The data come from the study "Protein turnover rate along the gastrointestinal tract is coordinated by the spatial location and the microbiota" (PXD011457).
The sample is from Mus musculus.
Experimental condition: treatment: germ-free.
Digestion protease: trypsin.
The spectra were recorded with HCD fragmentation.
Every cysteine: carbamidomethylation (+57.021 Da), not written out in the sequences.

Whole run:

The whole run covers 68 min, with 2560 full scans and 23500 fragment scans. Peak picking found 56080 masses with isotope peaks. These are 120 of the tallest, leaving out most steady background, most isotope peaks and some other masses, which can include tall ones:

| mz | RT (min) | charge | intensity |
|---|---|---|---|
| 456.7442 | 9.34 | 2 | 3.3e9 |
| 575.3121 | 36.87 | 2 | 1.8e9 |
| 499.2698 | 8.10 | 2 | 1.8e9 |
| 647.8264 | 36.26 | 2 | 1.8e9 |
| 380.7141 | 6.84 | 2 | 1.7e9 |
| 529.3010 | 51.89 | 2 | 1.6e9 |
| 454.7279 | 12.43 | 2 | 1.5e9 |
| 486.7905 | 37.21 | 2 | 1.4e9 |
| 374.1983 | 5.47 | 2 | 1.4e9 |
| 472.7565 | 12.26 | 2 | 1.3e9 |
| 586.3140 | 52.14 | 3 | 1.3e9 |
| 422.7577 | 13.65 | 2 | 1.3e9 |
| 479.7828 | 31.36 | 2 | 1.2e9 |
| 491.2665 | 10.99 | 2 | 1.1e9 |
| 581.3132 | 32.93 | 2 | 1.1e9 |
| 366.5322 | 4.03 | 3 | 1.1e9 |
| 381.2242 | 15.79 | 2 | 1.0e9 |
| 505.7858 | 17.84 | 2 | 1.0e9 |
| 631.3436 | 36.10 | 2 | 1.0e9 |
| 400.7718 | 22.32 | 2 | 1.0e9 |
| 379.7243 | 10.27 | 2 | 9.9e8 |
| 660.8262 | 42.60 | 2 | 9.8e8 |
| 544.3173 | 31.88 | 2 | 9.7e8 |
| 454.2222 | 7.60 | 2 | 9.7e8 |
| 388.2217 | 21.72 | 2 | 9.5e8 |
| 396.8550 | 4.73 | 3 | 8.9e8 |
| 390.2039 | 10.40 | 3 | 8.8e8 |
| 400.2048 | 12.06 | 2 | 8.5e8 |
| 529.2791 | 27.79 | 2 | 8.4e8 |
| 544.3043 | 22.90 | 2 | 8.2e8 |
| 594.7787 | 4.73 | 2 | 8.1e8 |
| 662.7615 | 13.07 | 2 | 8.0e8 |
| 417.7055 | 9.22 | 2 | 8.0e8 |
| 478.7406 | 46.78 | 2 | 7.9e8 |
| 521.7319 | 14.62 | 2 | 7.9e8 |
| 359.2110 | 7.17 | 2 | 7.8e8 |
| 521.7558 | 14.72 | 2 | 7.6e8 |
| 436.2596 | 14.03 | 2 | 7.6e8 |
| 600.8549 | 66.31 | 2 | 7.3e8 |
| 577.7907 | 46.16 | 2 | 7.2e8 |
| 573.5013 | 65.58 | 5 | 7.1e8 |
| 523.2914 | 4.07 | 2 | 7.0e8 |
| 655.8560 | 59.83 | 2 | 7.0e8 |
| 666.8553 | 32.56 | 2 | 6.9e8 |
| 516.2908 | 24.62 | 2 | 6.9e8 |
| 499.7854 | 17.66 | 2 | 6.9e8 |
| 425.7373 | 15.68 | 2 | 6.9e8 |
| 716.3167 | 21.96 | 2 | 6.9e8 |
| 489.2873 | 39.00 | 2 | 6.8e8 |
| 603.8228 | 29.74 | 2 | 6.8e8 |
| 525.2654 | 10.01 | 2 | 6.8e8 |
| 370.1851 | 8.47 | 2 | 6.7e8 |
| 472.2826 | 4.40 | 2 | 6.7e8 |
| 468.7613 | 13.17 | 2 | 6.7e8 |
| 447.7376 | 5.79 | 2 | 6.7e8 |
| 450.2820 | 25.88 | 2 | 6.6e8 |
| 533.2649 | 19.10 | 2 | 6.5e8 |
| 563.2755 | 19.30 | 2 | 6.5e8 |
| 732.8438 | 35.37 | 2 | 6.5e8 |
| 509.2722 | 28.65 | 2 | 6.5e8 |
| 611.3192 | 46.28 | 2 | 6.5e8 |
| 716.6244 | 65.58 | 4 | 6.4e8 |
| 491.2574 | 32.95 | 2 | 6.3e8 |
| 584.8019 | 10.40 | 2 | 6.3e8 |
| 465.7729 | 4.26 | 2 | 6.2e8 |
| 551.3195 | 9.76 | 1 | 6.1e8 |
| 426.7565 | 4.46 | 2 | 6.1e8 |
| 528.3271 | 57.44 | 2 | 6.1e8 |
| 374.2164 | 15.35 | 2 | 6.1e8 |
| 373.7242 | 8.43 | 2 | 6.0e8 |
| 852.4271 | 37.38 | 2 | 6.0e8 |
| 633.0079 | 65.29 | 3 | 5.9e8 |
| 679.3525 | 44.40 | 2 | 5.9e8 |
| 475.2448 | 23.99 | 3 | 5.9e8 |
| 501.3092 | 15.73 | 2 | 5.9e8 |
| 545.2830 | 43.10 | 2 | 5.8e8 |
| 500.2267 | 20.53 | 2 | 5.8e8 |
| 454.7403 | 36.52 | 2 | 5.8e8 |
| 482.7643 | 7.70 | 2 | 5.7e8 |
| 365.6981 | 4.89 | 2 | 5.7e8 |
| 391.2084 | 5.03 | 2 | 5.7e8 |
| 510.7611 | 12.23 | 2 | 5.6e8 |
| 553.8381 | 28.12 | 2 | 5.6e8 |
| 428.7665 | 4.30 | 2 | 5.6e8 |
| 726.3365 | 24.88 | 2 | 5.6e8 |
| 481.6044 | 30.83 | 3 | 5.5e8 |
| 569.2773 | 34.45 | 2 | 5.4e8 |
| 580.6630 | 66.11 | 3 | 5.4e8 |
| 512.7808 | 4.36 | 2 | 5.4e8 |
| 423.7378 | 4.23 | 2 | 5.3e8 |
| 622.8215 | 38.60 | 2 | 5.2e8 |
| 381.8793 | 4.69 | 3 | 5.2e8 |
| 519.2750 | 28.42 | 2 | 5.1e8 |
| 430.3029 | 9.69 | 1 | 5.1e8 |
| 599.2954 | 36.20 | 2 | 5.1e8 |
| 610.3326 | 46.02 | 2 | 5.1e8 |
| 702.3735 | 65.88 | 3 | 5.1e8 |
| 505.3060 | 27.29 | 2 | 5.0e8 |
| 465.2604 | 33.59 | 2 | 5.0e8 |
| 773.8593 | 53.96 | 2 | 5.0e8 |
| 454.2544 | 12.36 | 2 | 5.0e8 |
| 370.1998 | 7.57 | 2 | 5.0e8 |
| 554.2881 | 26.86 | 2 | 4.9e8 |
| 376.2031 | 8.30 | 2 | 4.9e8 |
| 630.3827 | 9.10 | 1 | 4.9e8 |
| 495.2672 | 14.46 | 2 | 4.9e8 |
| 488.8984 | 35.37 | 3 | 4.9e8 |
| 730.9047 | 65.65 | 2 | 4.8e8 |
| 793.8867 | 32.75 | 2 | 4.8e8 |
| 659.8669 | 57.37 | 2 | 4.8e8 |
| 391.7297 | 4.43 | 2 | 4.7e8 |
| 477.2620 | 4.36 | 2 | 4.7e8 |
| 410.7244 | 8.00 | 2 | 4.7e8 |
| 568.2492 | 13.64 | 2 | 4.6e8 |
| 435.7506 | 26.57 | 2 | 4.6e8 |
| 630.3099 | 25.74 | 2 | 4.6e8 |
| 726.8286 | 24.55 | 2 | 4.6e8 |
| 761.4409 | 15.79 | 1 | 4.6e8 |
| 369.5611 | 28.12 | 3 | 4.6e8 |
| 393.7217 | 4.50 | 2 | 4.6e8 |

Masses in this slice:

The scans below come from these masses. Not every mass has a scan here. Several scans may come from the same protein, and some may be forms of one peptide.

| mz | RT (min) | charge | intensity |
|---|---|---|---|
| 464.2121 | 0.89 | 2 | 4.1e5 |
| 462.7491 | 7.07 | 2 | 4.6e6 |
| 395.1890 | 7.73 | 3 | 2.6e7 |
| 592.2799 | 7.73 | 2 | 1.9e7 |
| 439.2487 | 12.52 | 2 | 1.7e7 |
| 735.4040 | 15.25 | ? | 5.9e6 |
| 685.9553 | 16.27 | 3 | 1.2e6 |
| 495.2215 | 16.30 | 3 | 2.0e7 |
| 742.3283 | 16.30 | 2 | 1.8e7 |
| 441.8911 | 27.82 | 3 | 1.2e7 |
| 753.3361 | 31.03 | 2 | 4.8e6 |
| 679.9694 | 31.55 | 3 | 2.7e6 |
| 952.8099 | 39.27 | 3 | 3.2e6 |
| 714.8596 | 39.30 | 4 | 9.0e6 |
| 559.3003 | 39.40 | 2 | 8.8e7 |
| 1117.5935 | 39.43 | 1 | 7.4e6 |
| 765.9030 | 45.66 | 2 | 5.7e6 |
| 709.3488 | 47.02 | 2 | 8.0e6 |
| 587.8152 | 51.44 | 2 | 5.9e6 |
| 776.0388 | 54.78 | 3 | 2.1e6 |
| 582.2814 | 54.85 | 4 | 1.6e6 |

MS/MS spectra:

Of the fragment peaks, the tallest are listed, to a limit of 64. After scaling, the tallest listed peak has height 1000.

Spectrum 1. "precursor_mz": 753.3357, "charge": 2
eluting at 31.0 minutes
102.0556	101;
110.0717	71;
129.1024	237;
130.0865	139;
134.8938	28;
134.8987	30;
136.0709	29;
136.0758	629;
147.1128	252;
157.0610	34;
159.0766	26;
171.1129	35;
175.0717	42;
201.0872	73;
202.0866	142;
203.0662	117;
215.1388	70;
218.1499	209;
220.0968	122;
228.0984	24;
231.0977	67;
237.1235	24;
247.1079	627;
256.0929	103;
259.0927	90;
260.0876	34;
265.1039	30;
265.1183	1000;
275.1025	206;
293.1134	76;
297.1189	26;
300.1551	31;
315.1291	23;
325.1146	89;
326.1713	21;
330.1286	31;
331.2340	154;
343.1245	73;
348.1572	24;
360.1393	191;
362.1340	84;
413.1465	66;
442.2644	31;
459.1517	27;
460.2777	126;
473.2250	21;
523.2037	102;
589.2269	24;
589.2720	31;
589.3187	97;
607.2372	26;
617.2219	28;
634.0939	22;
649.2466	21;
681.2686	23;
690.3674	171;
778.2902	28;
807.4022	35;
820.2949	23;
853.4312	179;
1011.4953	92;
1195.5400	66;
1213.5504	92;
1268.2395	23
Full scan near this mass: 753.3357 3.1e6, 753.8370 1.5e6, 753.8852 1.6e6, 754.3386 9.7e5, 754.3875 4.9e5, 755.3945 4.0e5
Proposed sequence: EYSDGTYTEEIAK 99%
Labelled peaks:
a1	102.0556
y1-H2O	129.1024
y1-NH3	130.0865
immonium Y	136.0758
y1	147.1128
GT internal	159.0766
SD-CO internal	175.0717
SD internal	203.0662
y2	218.1499
TE internal	231.0977
EE internal	259.0927
SDG internal	260.0876
a2	265.1183
b2-H2O	275.1025
b2	293.1134
y3	331.2340
TEE internal	360.1393
b3-H2O	362.1340
y4-H2O	442.2644
y4	460.2777
TEEI internal	473.2250
YTEE internal	523.2037
y5	589.3187
y6	690.3674
y7	853.4312
y9	1011.4953
y11-H2O	1195.5400
y11	1213.5504

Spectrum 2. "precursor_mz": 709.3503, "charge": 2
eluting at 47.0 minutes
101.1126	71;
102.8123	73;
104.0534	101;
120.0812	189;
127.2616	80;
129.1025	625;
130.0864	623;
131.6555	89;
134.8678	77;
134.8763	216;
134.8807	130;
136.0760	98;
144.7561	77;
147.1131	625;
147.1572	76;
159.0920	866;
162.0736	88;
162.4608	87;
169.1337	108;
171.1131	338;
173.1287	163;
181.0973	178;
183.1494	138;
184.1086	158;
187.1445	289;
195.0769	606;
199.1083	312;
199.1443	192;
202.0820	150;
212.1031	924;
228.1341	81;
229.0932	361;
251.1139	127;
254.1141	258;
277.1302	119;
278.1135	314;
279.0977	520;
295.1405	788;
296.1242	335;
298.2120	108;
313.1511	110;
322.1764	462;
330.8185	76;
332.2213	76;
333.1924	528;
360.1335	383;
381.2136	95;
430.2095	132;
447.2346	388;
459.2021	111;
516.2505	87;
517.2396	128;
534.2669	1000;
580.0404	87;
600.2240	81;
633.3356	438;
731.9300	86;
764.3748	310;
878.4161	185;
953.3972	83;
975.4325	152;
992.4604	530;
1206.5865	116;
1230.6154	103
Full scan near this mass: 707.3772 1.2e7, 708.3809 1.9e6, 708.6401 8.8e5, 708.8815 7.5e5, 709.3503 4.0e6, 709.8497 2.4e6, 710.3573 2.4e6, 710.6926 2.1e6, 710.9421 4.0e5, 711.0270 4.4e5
Proposed sequence: NPTINNMVSNWK 99%
Labelled peaks:
immonium M	104.0534
y1-H2O	129.1025
y1-NH3	130.0864
y1	147.1131
immonium W	159.0920
PT-CO internal	171.1131
PT-H2O internal	181.0973
a2	184.1086
b2-NH3	195.0769
PT internal	199.1083
SN internal	202.0820
b2	212.1031
IN internal	228.1341
NN internal	229.0932
b3-H2O	295.1405
b3-NH3	296.1242
b3	313.1511
y2	333.1924
NNM internal	360.1335
y3-NH3	430.2095
y3	447.2346
NNMV internal	459.2021
y4-NH3	517.2396
y4	534.2669
y5	633.3356
y6	764.3748
y7	878.4161
y8-NH3	975.4325
y8	992.4604
y10	1206.5865

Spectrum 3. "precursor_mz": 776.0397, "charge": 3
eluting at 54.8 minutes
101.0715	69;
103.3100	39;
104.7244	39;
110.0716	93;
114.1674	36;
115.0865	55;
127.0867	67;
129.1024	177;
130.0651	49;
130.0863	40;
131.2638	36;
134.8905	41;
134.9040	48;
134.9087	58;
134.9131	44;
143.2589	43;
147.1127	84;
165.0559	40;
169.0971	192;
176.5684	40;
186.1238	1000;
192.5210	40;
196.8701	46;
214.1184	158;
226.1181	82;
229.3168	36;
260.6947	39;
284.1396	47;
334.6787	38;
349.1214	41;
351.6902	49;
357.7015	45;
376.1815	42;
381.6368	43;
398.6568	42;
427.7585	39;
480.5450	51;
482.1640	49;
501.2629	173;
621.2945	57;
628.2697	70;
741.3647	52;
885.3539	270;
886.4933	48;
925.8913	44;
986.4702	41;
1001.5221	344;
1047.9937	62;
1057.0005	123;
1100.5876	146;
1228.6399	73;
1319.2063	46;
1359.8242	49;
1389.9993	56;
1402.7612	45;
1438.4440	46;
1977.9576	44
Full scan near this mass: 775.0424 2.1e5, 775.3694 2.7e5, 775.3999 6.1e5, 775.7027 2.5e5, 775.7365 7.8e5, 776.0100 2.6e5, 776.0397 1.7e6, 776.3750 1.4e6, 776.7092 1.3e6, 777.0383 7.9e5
Proposed sequence: NVPWYRVLADVQPCHDNDK 90%
Labelled peaks:
immonium Q	101.0715
immonium H	110.0716
y1-H2O	129.1024
y1-NH3	130.0863
y1	147.1127
a2	186.1238
b2	214.1184
y3	376.1815
HDND internal	482.1640
y5	628.2697
y7	885.3539
y17-H2O 2+	1047.9937
y17 2+	1057.0005

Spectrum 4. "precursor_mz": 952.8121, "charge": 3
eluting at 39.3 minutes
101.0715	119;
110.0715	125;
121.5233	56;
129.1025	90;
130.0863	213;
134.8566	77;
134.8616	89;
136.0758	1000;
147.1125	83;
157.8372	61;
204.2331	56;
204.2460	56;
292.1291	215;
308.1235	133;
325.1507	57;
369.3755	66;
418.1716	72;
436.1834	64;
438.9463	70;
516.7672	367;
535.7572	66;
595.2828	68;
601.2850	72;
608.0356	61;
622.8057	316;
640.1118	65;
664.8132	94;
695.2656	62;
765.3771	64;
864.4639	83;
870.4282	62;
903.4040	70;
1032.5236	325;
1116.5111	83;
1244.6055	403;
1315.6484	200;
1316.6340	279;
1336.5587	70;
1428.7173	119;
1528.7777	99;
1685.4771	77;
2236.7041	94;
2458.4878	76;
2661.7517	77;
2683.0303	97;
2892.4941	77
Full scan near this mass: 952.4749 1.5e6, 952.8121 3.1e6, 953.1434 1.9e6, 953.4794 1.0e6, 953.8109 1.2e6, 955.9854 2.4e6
Proposed sequence: SGYQQAASEHGLVVIAPDTSPRGCNIK selected as M+1 90%
Labelled peaks:
immonium Q	101.0715
immonium H	110.0715
y1-H2O	129.1025
y1-NH3	130.0863
immonium Y	136.0758
y1	147.1125
YQ internal	292.1291
b3	308.1235
b4-H2O	418.1716
b4	436.1834
y9 2+	516.7672
y11 2+	622.8057
b13 2+	664.8132
y9	1032.5236
y11	1244.6055
y12	1315.6484
y13	1428.7173

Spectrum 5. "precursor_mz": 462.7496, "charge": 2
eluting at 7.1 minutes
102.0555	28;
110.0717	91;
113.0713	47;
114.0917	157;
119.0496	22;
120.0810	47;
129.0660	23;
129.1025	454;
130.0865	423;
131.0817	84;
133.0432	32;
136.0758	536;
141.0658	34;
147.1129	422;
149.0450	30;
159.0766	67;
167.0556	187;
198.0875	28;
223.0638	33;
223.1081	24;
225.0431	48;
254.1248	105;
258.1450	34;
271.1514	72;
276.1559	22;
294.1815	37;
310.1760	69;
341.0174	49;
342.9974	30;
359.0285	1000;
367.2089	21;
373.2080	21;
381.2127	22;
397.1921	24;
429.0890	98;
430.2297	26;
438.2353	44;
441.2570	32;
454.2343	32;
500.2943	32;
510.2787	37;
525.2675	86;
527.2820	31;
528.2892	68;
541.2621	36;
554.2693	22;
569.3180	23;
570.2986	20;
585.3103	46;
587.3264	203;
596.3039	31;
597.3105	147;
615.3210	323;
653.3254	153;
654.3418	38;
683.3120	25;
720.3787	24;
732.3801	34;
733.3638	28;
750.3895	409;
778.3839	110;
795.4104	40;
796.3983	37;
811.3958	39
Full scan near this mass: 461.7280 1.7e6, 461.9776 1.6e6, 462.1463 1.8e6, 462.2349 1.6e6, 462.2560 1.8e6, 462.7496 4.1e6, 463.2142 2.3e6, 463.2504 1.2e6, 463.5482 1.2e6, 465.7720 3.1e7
Proposed sequence: NRIGSSYK 99%
Labelled peaks:
y1-H2O	129.1025
y1-NH3	130.0865
immonium Y	136.0758
y1	147.1129
b2-NH3	254.1248
IGS internal	258.1450
b2	271.1514
y2	310.1760
b3-NH3	367.2089
b4	441.2570
p-NH3 2+	454.2343
a5	500.2943
b5-H2O	510.2787
b5	528.2892
y5	541.2621
a6	587.3264
b6-H2O	597.3105
b6	615.3210
y6	654.3418
a7	750.3895
b7	778.3839

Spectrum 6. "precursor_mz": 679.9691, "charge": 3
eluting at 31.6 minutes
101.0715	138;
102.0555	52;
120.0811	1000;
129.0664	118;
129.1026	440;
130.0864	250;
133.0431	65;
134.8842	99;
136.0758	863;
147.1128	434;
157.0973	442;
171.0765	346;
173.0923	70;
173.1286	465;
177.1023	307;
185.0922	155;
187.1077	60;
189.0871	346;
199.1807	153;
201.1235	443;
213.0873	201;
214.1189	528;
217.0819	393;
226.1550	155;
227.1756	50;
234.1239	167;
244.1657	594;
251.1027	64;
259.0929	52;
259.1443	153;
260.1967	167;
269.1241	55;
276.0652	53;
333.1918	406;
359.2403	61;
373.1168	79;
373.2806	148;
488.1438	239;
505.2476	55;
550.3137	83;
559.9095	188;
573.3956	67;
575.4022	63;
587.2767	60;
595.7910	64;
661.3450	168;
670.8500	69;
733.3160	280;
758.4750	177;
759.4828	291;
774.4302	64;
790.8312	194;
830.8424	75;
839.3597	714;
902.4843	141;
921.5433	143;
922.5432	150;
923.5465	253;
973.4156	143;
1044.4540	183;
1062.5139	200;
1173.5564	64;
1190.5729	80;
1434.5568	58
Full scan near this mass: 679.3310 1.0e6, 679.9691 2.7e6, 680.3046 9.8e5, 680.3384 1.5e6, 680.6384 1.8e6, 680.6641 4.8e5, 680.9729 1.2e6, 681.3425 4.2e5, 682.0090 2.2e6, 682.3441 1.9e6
Proposed sequence: VGGFPDCDQCQLRTCPK 99%
Labelled peaks:
immonium Q	101.0715
immonium F	120.0811
a2	129.1026
y1-NH3	130.0864
immonium C(cam)	133.0431
y1	147.1128
b2	157.0973
PD-CO internal	185.0922
PD internal	213.0873
b3	214.1189
y2-H2O	226.1550
y2	244.1657
DC internal	276.0652
PDC internal	373.1168
PDCD internal	488.1438
y4	505.2476
y9-NH3 2+	587.2767
y9 2+	595.7910
y5	661.3450
y11 2+	733.3160
y6	774.4302
y12 2+	790.8312
y13-NH3 2+	830.8424
y13 2+	839.3597
y7	902.4843
y8	1062.5139
y9-NH3	1173.5564
y9	1190.5729

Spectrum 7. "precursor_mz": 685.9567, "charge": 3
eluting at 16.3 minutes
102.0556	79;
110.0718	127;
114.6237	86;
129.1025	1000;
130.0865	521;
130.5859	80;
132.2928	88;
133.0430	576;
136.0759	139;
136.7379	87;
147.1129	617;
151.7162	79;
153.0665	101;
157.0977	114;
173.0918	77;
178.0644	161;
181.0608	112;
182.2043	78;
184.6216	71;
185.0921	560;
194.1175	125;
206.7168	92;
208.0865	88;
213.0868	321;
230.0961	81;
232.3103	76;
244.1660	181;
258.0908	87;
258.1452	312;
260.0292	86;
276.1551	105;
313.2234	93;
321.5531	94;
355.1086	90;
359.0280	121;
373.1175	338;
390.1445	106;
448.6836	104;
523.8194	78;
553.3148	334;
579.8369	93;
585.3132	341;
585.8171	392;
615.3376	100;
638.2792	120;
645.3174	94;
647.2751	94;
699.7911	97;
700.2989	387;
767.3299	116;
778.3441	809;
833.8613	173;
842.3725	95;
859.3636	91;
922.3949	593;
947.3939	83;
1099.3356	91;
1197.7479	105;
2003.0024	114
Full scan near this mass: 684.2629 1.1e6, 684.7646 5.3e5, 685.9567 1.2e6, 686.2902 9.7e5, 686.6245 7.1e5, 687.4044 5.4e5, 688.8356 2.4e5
Proposed sequence: DPCQGVTCRSQETCTEK 99%
Labelled peaks:
immonium E	102.0556
y1-H2O	129.1025
y1-NH3	130.0865
immonium C(cam)	133.0430
y1	147.1129
GV internal	157.0977
a2	185.0921
b2	213.0868
PC-CO internal	230.0961
PC internal	258.0908
y2-H2O	258.1452
y2	276.1551
b3-H2O	355.1086
b3	373.1175
y5	638.2792
y11 2+	700.2989
y6	767.3299
y13 2+	778.3441
y14-NH3 2+	833.8613
y14 2+	842.3725
y15 2+	922.3949

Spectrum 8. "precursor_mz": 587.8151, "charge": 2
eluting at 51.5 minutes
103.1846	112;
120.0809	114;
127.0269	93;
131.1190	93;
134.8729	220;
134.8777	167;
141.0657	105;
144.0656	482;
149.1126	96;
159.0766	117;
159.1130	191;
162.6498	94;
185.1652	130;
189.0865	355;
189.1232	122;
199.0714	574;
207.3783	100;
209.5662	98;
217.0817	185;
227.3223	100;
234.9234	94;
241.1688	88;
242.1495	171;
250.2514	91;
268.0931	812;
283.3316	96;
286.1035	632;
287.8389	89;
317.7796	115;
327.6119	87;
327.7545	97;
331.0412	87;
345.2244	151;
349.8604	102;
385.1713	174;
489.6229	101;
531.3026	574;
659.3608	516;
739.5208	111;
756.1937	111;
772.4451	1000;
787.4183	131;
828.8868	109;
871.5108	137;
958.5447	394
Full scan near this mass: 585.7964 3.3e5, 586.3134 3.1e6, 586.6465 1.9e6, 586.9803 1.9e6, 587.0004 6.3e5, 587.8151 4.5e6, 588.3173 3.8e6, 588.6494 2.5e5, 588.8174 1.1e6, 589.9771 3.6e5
Proposed sequence: DTSVLQWRVA 99%
Labelled peaks:
a2	189.0865
y2	189.1232
b2-H2O	199.0714
b2	217.0817
LQ internal	242.1495
b3-H2O	286.1035
y3	345.2244
b4-H2O	385.1713
y4	531.3026
y5	659.3608
y6	772.4451
y7	871.5108
y8	958.5447

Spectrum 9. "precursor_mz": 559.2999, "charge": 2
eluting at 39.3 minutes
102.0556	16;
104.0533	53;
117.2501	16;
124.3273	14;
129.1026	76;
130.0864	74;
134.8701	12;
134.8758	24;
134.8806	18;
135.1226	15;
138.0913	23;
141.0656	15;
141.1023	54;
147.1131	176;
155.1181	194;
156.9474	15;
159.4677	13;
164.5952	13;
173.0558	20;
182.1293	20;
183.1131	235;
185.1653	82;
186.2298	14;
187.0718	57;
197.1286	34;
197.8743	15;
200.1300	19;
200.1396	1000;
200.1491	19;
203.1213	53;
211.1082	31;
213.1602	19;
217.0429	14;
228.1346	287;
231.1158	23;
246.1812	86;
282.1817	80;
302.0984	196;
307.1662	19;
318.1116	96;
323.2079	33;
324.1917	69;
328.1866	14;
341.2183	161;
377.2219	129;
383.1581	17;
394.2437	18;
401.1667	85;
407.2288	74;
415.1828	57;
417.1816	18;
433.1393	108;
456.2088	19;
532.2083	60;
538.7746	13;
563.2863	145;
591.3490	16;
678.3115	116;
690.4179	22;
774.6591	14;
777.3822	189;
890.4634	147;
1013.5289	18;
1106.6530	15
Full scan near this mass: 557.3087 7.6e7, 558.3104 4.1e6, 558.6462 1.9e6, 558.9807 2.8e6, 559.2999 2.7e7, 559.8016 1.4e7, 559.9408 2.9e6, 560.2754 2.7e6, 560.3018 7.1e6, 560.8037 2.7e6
Proposed sequence: NLLVDGEMVK 99%
Labelled peaks:
immonium E	102.0556
immonium M	104.0533
y1-H2O	129.1026
y1-NH3	130.0864
y1	147.1131
DG internal	173.0558
LV-CO internal	185.1653
GE internal	187.0718
a2	200.1396
MV-CO internal	203.1213
b2-NH3	211.1082
LV internal	213.1602
b2	228.1346
MV internal	231.1158
y2	246.1812
DGE internal	302.0984
GEM internal	318.1116
b3-H2O	323.2079
b3-NH3	324.1917
LVD internal	328.1866
b3	341.2183
y3	377.2219
VDGE internal	401.1667
GEMV internal	417.1816
DGEM internal	433.1393
y5	563.2863
y6	678.3115
y7	777.3822
y8	890.4634

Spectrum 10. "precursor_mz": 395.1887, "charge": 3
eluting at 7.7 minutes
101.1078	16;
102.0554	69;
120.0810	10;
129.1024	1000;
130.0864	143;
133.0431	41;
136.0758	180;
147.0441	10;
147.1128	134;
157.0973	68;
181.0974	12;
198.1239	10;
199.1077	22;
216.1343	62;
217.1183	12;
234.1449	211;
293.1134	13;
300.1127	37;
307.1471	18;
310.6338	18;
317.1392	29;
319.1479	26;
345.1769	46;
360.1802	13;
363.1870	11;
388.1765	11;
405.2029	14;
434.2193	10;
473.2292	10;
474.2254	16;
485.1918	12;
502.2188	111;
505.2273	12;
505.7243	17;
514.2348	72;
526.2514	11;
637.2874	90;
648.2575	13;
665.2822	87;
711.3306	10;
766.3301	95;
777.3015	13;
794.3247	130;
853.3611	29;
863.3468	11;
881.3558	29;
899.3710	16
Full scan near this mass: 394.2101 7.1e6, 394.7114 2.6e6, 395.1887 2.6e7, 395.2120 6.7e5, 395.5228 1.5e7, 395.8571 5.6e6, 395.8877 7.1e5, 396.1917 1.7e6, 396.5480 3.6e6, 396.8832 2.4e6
Proposed sequence: GVCRANYESK 99%
Labelled peaks:
immonium K	101.1078
immonium E	102.0554
a2	129.1024
y1-NH3	130.0864
immonium C(cam)	133.0431
immonium Y	136.0758
y1	147.1128
b2	157.0973
y2-H2O	216.1343
y2-NH3	217.1183
y2	234.1449
YE internal	293.1134
CR internal	317.1392
y3-H2O	345.1769
y3	363.1870
CRA internal	388.1765
y7 2+	434.2193
b4	473.2292
CRAN internal	502.2188
y8-H2O 2+	505.2273
y8-NH3 2+	505.7243
y8 2+	514.2348
y4	526.2514
y6	711.3306

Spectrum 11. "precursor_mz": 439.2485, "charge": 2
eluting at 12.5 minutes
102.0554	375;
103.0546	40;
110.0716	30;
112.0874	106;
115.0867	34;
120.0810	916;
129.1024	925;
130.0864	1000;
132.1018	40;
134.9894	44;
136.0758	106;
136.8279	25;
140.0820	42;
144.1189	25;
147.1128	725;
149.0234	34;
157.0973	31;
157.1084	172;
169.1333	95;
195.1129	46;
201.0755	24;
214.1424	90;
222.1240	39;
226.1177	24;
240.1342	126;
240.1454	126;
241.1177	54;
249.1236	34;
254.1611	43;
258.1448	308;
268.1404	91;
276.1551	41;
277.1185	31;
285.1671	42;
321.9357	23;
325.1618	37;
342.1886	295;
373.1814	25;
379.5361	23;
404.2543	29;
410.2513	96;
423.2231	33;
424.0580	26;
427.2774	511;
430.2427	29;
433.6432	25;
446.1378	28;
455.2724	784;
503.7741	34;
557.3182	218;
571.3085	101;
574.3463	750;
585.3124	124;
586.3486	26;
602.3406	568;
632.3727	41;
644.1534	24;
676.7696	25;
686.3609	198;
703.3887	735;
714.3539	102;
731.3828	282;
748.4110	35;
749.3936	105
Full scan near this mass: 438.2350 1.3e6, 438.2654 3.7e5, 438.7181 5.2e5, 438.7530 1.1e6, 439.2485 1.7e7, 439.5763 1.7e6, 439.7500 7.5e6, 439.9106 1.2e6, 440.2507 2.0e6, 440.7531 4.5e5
Proposed sequence: RQGLFEK 99%
Labelled peaks:
immonium E	102.0554
immonium R-NH3	112.0874
immonium F	120.0810
y1-H2O	129.1024
y1-NH3	130.0864
y1	147.1128
FE-CO internal	249.1236
y2-H2O	258.1448
b2-NH3	268.1404
y2	276.1551
FE internal	277.1185
b2	285.1671
b3-NH3	325.1618
b3	342.1886
y3	423.2231
a4	427.2774
p-H2O 2+	430.2427
b4	455.2724
a5	574.3463
b5-NH3	585.3124
b5	602.3406
a6	703.3887
b6-NH3	714.3539
b6	731.3828

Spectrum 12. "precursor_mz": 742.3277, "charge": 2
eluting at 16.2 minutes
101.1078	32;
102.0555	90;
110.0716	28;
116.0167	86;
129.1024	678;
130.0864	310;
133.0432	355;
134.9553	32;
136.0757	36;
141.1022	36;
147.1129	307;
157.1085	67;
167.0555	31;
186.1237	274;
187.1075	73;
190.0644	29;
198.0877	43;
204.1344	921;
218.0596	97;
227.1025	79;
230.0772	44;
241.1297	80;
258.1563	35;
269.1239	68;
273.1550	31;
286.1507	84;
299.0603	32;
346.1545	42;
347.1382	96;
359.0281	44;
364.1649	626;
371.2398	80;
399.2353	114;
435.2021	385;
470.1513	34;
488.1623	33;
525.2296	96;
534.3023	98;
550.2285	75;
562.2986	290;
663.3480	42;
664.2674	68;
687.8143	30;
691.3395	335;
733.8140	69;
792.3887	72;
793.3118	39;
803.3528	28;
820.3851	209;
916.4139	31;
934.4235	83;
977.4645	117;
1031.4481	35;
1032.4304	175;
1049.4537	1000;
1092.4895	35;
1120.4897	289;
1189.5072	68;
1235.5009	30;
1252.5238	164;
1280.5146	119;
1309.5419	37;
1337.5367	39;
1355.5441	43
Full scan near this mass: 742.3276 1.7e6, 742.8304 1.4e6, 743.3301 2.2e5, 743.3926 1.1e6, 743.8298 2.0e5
Proposed sequence: RELYEENDACGK 99%
Labelled peaks:
immonium K	101.1078
immonium E	102.0555
y1-H2O	129.1024
y1-NH3	130.0864
immonium C(cam)	133.0432
immonium Y	136.0757
y1	147.1129
y2-H2O	186.1237
y2-NH3	187.1075
CG-CO internal	190.0644
y2	204.1344
CG internal	218.0596
ND internal	230.0772
a2	258.1563
b2-NH3	269.1239
b2	286.1507
y3-H2O	346.1545
y3-NH3	347.1382
y3	364.1649
a3	371.2398
b3	399.2353
y4	435.2021
EEND internal	488.1623
b8 2+	525.2296
a4	534.3023
y5	550.2285
b4	562.2986
a5	663.3480
y6	664.2674
b5	691.3395
p-NH3 2+	733.8140
a6	792.3887
y7	793.3118
b6-NH3	803.3528
b6	820.3851
b7-H2O	916.4139
b7	934.4235
b8-H2O	1031.4481
b8-NH3	1032.4304
b8	1049.4537
a9	1092.4895
b9	1120.4897
a10	1252.5238
b10	1280.5146
y11-H2O	1309.5419
b11	1337.5367

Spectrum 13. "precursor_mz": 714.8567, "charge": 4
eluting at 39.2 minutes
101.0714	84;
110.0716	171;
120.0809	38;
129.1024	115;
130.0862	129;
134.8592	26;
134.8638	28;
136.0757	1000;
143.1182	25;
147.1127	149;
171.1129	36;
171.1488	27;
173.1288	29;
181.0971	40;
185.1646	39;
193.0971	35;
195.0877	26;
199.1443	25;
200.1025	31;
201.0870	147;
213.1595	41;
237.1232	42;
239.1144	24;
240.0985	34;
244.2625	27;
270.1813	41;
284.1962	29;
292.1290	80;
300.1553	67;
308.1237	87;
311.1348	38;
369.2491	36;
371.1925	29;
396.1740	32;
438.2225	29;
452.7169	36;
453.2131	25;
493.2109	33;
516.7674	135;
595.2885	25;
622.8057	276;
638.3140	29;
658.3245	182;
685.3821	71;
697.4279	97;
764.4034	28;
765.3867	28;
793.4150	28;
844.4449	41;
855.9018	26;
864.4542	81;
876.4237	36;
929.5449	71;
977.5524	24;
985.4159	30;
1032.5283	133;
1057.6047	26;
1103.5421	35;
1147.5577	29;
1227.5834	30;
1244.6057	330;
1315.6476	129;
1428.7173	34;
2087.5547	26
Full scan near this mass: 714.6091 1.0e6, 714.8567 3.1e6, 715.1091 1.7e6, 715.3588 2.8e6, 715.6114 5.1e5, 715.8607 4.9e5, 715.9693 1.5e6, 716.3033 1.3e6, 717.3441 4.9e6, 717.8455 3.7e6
Proposed sequence: SGYQQAASEHGLVVIAPDTSPRGCNIK selected as M+1 65%; or SGYQQ(deam)AASEHGLVVIAPDTSPRGCNIK 15%; or SGYQ(deam)QAASEHGLVVIAPDTSPRGCNIK 10%
The extra dalton could be deamidation or an isotope peak.
Labelled peaks, assuming the first:
immonium Q	101.0714
immonium H	110.0716
y1-H2O	129.1024
y1-NH3	130.0862
immonium Y	136.0757
GL-CO internal	143.1182
y1	147.1127
GL internal	171.1129
VV-CO internal	171.1488
LV-CO internal	185.1646
HG internal	195.0877
VV internal	199.1443
QA internal	200.1025
LV internal	213.1595
GLV internal	270.1813
VIA internal	284.1962
YQ internal	292.1290
b3	308.1237
GLVV internal	369.2491
y9 2+	516.7674
y11 2+	622.8057
y12 2+	658.3245
y14 2+	764.4034
y7	844.4449
y9	1032.5283
y10	1147.5577
y11-NH3	1227.5834
y11	1244.6057
y12	1315.6476
y13	1428.7173

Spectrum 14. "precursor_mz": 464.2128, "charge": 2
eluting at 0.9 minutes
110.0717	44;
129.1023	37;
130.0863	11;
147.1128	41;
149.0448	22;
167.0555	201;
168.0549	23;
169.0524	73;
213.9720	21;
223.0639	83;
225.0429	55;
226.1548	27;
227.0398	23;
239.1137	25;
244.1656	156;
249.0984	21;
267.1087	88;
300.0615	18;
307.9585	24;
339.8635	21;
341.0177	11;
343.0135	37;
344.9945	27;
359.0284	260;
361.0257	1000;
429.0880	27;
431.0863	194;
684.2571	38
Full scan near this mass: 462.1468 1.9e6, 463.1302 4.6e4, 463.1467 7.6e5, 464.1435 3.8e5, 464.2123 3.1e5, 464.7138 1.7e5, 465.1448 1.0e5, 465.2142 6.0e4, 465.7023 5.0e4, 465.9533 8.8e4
Proposed sequence: HESQSDPK 90%
Labelled peaks:
immonium H	110.0717
y1-H2O	129.1023
y1-NH3	130.0863
y1	147.1128
y2-H2O	226.1548
a2	239.1137
y2	244.1656
b2-H2O	249.0984
b2	267.1087
b6	684.2571

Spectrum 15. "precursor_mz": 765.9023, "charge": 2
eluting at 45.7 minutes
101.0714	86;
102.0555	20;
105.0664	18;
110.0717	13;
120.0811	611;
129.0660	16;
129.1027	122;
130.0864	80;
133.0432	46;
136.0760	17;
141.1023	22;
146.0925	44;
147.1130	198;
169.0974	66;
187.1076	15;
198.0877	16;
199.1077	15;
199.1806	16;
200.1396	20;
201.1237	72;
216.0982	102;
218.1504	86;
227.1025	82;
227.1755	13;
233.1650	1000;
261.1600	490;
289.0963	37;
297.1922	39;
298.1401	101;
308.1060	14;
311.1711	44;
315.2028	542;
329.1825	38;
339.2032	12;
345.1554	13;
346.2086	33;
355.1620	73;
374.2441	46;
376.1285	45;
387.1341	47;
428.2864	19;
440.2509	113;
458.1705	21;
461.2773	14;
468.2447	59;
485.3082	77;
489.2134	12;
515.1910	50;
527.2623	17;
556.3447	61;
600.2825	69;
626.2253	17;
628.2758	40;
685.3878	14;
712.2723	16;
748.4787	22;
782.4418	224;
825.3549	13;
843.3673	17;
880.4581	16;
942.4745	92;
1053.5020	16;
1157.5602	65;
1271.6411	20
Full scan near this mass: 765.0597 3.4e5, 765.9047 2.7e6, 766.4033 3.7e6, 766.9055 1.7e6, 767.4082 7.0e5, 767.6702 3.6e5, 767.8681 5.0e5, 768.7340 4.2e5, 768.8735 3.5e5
Proposed sequence: FILSQCPEAGLPAK 99%
Labelled peaks:
immonium Q	101.0714
immonium E	102.0555
immonium F	120.0811
AG internal	129.0660
y1-H2O	129.1027
y1-NH3	130.0864
immonium C(cam)	133.0432
PA-CO internal	141.1023
y1	147.1130
PA internal	169.0974
SQ-H2O internal	198.0877
PE-CO internal	199.1077
IL-CO internal	199.1806
y2-H2O	200.1396
y2-NH3	201.1237
SQ internal	216.0982
y2	218.1504
PE internal	227.1025
IL internal	227.1755
a2	233.1650
b2	261.1600
QC internal	289.0963
y3-H2O	297.1922
PEA internal	298.1401
LSQ-H2O internal	311.1711
y3	315.2028
LSQ internal	329.1825
AGLP internal	339.2032
PEAG internal	355.1620
b3	374.2441
SQC internal	376.1285
CPE internal	387.1341
y4	428.2864
CPEA internal	458.1705
b4	461.2773
PEAGL internal	468.2447
y5	485.3082
LSQC internal	489.2134
QCPE internal	515.1910
y6	556.3447
y7	685.3878
y8	782.4418
y9	942.4745
y10-NH3	1053.5020
y11	1157.5602

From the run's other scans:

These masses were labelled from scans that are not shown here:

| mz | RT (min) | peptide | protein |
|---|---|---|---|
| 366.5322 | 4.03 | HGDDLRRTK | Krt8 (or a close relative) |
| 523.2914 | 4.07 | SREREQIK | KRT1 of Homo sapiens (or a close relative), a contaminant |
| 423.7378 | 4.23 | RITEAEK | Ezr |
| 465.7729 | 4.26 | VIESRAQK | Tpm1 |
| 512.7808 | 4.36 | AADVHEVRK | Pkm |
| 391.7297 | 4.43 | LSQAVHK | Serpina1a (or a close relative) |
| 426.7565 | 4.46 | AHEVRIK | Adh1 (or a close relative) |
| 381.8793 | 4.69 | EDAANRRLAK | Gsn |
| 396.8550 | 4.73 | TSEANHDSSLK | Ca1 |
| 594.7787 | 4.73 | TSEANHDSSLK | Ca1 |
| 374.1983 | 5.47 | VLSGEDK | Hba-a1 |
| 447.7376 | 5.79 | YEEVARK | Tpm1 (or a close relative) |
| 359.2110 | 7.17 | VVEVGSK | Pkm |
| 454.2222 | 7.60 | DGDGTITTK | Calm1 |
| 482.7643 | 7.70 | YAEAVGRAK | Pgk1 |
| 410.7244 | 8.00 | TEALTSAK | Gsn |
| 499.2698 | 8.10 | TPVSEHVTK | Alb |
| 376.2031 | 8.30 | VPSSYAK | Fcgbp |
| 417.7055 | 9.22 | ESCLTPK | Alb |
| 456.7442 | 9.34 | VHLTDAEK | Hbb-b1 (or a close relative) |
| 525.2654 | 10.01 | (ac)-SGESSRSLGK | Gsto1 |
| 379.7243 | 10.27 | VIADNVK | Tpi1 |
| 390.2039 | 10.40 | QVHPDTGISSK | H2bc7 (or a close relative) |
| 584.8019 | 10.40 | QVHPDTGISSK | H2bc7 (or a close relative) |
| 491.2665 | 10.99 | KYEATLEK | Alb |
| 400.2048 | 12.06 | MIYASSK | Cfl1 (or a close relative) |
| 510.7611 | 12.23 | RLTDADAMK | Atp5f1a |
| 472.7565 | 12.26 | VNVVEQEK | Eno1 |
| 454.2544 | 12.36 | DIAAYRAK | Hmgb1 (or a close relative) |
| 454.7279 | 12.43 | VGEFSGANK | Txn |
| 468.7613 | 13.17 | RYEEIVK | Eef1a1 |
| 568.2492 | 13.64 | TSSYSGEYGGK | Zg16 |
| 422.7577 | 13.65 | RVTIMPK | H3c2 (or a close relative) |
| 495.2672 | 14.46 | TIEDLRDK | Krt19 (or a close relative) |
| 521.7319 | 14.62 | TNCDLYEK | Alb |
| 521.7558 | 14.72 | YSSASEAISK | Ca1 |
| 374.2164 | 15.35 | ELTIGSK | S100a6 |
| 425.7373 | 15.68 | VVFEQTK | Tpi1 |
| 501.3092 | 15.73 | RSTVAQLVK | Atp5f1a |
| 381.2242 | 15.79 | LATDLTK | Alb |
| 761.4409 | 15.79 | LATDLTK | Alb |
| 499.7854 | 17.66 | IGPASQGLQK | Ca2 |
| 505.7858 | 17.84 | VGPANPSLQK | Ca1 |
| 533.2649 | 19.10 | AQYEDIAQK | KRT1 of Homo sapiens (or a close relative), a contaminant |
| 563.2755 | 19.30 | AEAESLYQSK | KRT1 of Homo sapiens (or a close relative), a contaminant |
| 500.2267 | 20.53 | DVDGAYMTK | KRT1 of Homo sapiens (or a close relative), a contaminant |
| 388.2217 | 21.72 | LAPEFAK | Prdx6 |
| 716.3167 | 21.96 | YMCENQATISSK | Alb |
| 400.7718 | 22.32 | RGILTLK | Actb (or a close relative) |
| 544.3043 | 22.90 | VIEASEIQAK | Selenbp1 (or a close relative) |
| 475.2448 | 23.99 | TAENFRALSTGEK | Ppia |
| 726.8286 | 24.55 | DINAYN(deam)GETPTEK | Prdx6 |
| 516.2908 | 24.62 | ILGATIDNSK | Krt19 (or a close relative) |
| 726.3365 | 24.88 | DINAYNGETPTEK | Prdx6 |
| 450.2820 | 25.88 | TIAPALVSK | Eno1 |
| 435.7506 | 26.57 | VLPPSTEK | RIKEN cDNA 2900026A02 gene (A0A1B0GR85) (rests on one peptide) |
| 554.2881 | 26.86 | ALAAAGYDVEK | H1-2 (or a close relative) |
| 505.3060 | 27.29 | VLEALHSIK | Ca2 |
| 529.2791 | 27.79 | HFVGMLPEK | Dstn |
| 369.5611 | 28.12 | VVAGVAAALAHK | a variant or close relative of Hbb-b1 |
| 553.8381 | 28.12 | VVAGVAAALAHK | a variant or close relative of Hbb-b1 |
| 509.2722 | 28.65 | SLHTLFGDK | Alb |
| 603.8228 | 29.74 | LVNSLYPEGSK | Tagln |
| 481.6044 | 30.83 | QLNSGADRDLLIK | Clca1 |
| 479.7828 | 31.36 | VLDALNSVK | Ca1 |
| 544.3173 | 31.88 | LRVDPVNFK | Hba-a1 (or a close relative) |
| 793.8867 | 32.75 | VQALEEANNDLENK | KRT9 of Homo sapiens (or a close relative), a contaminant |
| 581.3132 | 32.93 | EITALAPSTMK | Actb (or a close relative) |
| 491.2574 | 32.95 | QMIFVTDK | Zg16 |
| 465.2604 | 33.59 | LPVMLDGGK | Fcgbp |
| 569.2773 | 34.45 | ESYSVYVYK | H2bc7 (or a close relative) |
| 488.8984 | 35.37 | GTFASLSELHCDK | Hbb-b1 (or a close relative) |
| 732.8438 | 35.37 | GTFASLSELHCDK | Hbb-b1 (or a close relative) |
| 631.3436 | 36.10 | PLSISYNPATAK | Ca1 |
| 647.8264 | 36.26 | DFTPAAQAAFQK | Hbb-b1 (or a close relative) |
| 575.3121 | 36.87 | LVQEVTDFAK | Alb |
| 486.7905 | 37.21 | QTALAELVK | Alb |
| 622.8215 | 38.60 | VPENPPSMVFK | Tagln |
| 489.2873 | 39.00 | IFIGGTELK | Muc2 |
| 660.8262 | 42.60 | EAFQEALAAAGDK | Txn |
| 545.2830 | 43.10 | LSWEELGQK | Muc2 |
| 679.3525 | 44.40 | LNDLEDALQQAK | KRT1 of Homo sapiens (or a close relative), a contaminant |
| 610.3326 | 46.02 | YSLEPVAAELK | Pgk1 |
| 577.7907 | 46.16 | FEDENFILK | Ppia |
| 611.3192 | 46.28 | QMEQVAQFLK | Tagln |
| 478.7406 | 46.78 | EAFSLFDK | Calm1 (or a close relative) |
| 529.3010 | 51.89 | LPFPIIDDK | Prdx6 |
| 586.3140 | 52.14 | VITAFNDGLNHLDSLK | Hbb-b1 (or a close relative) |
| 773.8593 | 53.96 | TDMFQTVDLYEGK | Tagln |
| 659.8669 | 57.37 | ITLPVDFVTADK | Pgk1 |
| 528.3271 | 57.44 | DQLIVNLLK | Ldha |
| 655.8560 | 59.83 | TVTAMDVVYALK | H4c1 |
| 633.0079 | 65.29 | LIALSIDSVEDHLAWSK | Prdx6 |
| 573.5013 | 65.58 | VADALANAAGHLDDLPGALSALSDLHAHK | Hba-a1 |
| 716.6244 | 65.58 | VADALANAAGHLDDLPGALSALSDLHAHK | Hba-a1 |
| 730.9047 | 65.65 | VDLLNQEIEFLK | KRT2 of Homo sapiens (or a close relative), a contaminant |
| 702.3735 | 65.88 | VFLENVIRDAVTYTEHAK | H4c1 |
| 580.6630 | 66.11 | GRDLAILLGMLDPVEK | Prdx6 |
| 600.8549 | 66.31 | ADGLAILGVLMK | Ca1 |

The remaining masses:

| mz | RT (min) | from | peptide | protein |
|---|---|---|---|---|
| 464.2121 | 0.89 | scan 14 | HESQSDPK | Fcgbpl1 |
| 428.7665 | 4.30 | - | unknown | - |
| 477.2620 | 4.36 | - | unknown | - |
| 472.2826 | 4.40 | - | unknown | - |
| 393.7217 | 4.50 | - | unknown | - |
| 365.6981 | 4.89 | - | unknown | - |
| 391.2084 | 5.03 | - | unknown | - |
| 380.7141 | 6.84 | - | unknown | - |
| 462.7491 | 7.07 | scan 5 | NRIGSSYK | Heph |
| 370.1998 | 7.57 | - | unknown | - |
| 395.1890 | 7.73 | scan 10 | GVCRANYESK | Fcgbpl1 |
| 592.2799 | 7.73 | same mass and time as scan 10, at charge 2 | GVCRANYESK | Fcgbpl1 |
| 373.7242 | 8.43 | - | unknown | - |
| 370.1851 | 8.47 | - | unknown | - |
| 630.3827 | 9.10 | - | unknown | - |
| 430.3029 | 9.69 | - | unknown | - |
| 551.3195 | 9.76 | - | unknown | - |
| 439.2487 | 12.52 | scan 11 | RQGLFEK | Eml2 |
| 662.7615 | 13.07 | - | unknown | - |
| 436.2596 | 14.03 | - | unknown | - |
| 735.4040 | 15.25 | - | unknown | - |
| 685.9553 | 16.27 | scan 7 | DPCQGVTCRSQETCTEK | Fcgbpl1 |
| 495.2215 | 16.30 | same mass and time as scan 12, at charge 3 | RELYEENDACGK | Fcgbpl1 |
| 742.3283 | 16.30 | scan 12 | RELYEENDACGK | Fcgbpl1 |
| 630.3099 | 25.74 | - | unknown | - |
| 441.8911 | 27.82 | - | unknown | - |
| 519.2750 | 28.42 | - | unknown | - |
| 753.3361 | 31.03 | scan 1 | EYSDGTYTEEIAK | Heph |
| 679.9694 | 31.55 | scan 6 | VGGFPDCDQCQLRTCPK | Fcgbpl1 |
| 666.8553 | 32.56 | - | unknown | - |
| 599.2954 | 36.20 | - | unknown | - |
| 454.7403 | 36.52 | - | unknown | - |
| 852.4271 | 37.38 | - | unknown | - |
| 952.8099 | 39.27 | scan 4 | SGYQQAASEHGLVVIAPDTSPRGCNIK selected as M+1 | Esd |
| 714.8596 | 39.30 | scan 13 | SGYQQAASEHGLVVIAPDTSPRGCNIK selected as M+1 (uncertain) | Esd |
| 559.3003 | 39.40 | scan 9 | NLLVDGEMVK | Fcgbpl1 |
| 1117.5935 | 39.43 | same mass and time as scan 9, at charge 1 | NLLVDGEMVK | Fcgbpl1 |
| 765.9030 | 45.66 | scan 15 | FILSQCPEAGLPAK | Eps8l3 |
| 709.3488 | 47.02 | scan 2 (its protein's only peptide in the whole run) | NPTINNMVSNWK | Tm4sf20 (rests on one peptide) |
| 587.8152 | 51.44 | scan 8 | DTSVLQWRVA | Eml2 |
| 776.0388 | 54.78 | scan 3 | NVPWYRVLADVQPCHDNDK | Fcgbpl1 |
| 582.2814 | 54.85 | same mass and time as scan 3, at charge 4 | NVPWYRVLADVQPCHDNDK | Fcgbpl1 |

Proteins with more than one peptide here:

- Scans 1 and 5: 2 peptides of Hephaestin (Heph, Q9Z0Z4). These scans cover residues 67-74 and 80-92 of its 1157 residues.
- Scans 3, 6, 7, 9, 10, 12 and 14: 7 peptides of Mucin-2 (Fcgbpl1, E9PVG8). These scans cover residues 1222-1238, 1242-1251, 1300-1307, 1729-1738, 1813-1829, 2217-2228 and 2447-2465 of its 2581 residues.
- Scans 8 and 11: 2 peptides of Echinoderm microtubule-associated protein-like 2 (Eml2, Q7TNG5). These scans cover residues 242-248 and 640-649 of its 649 residues.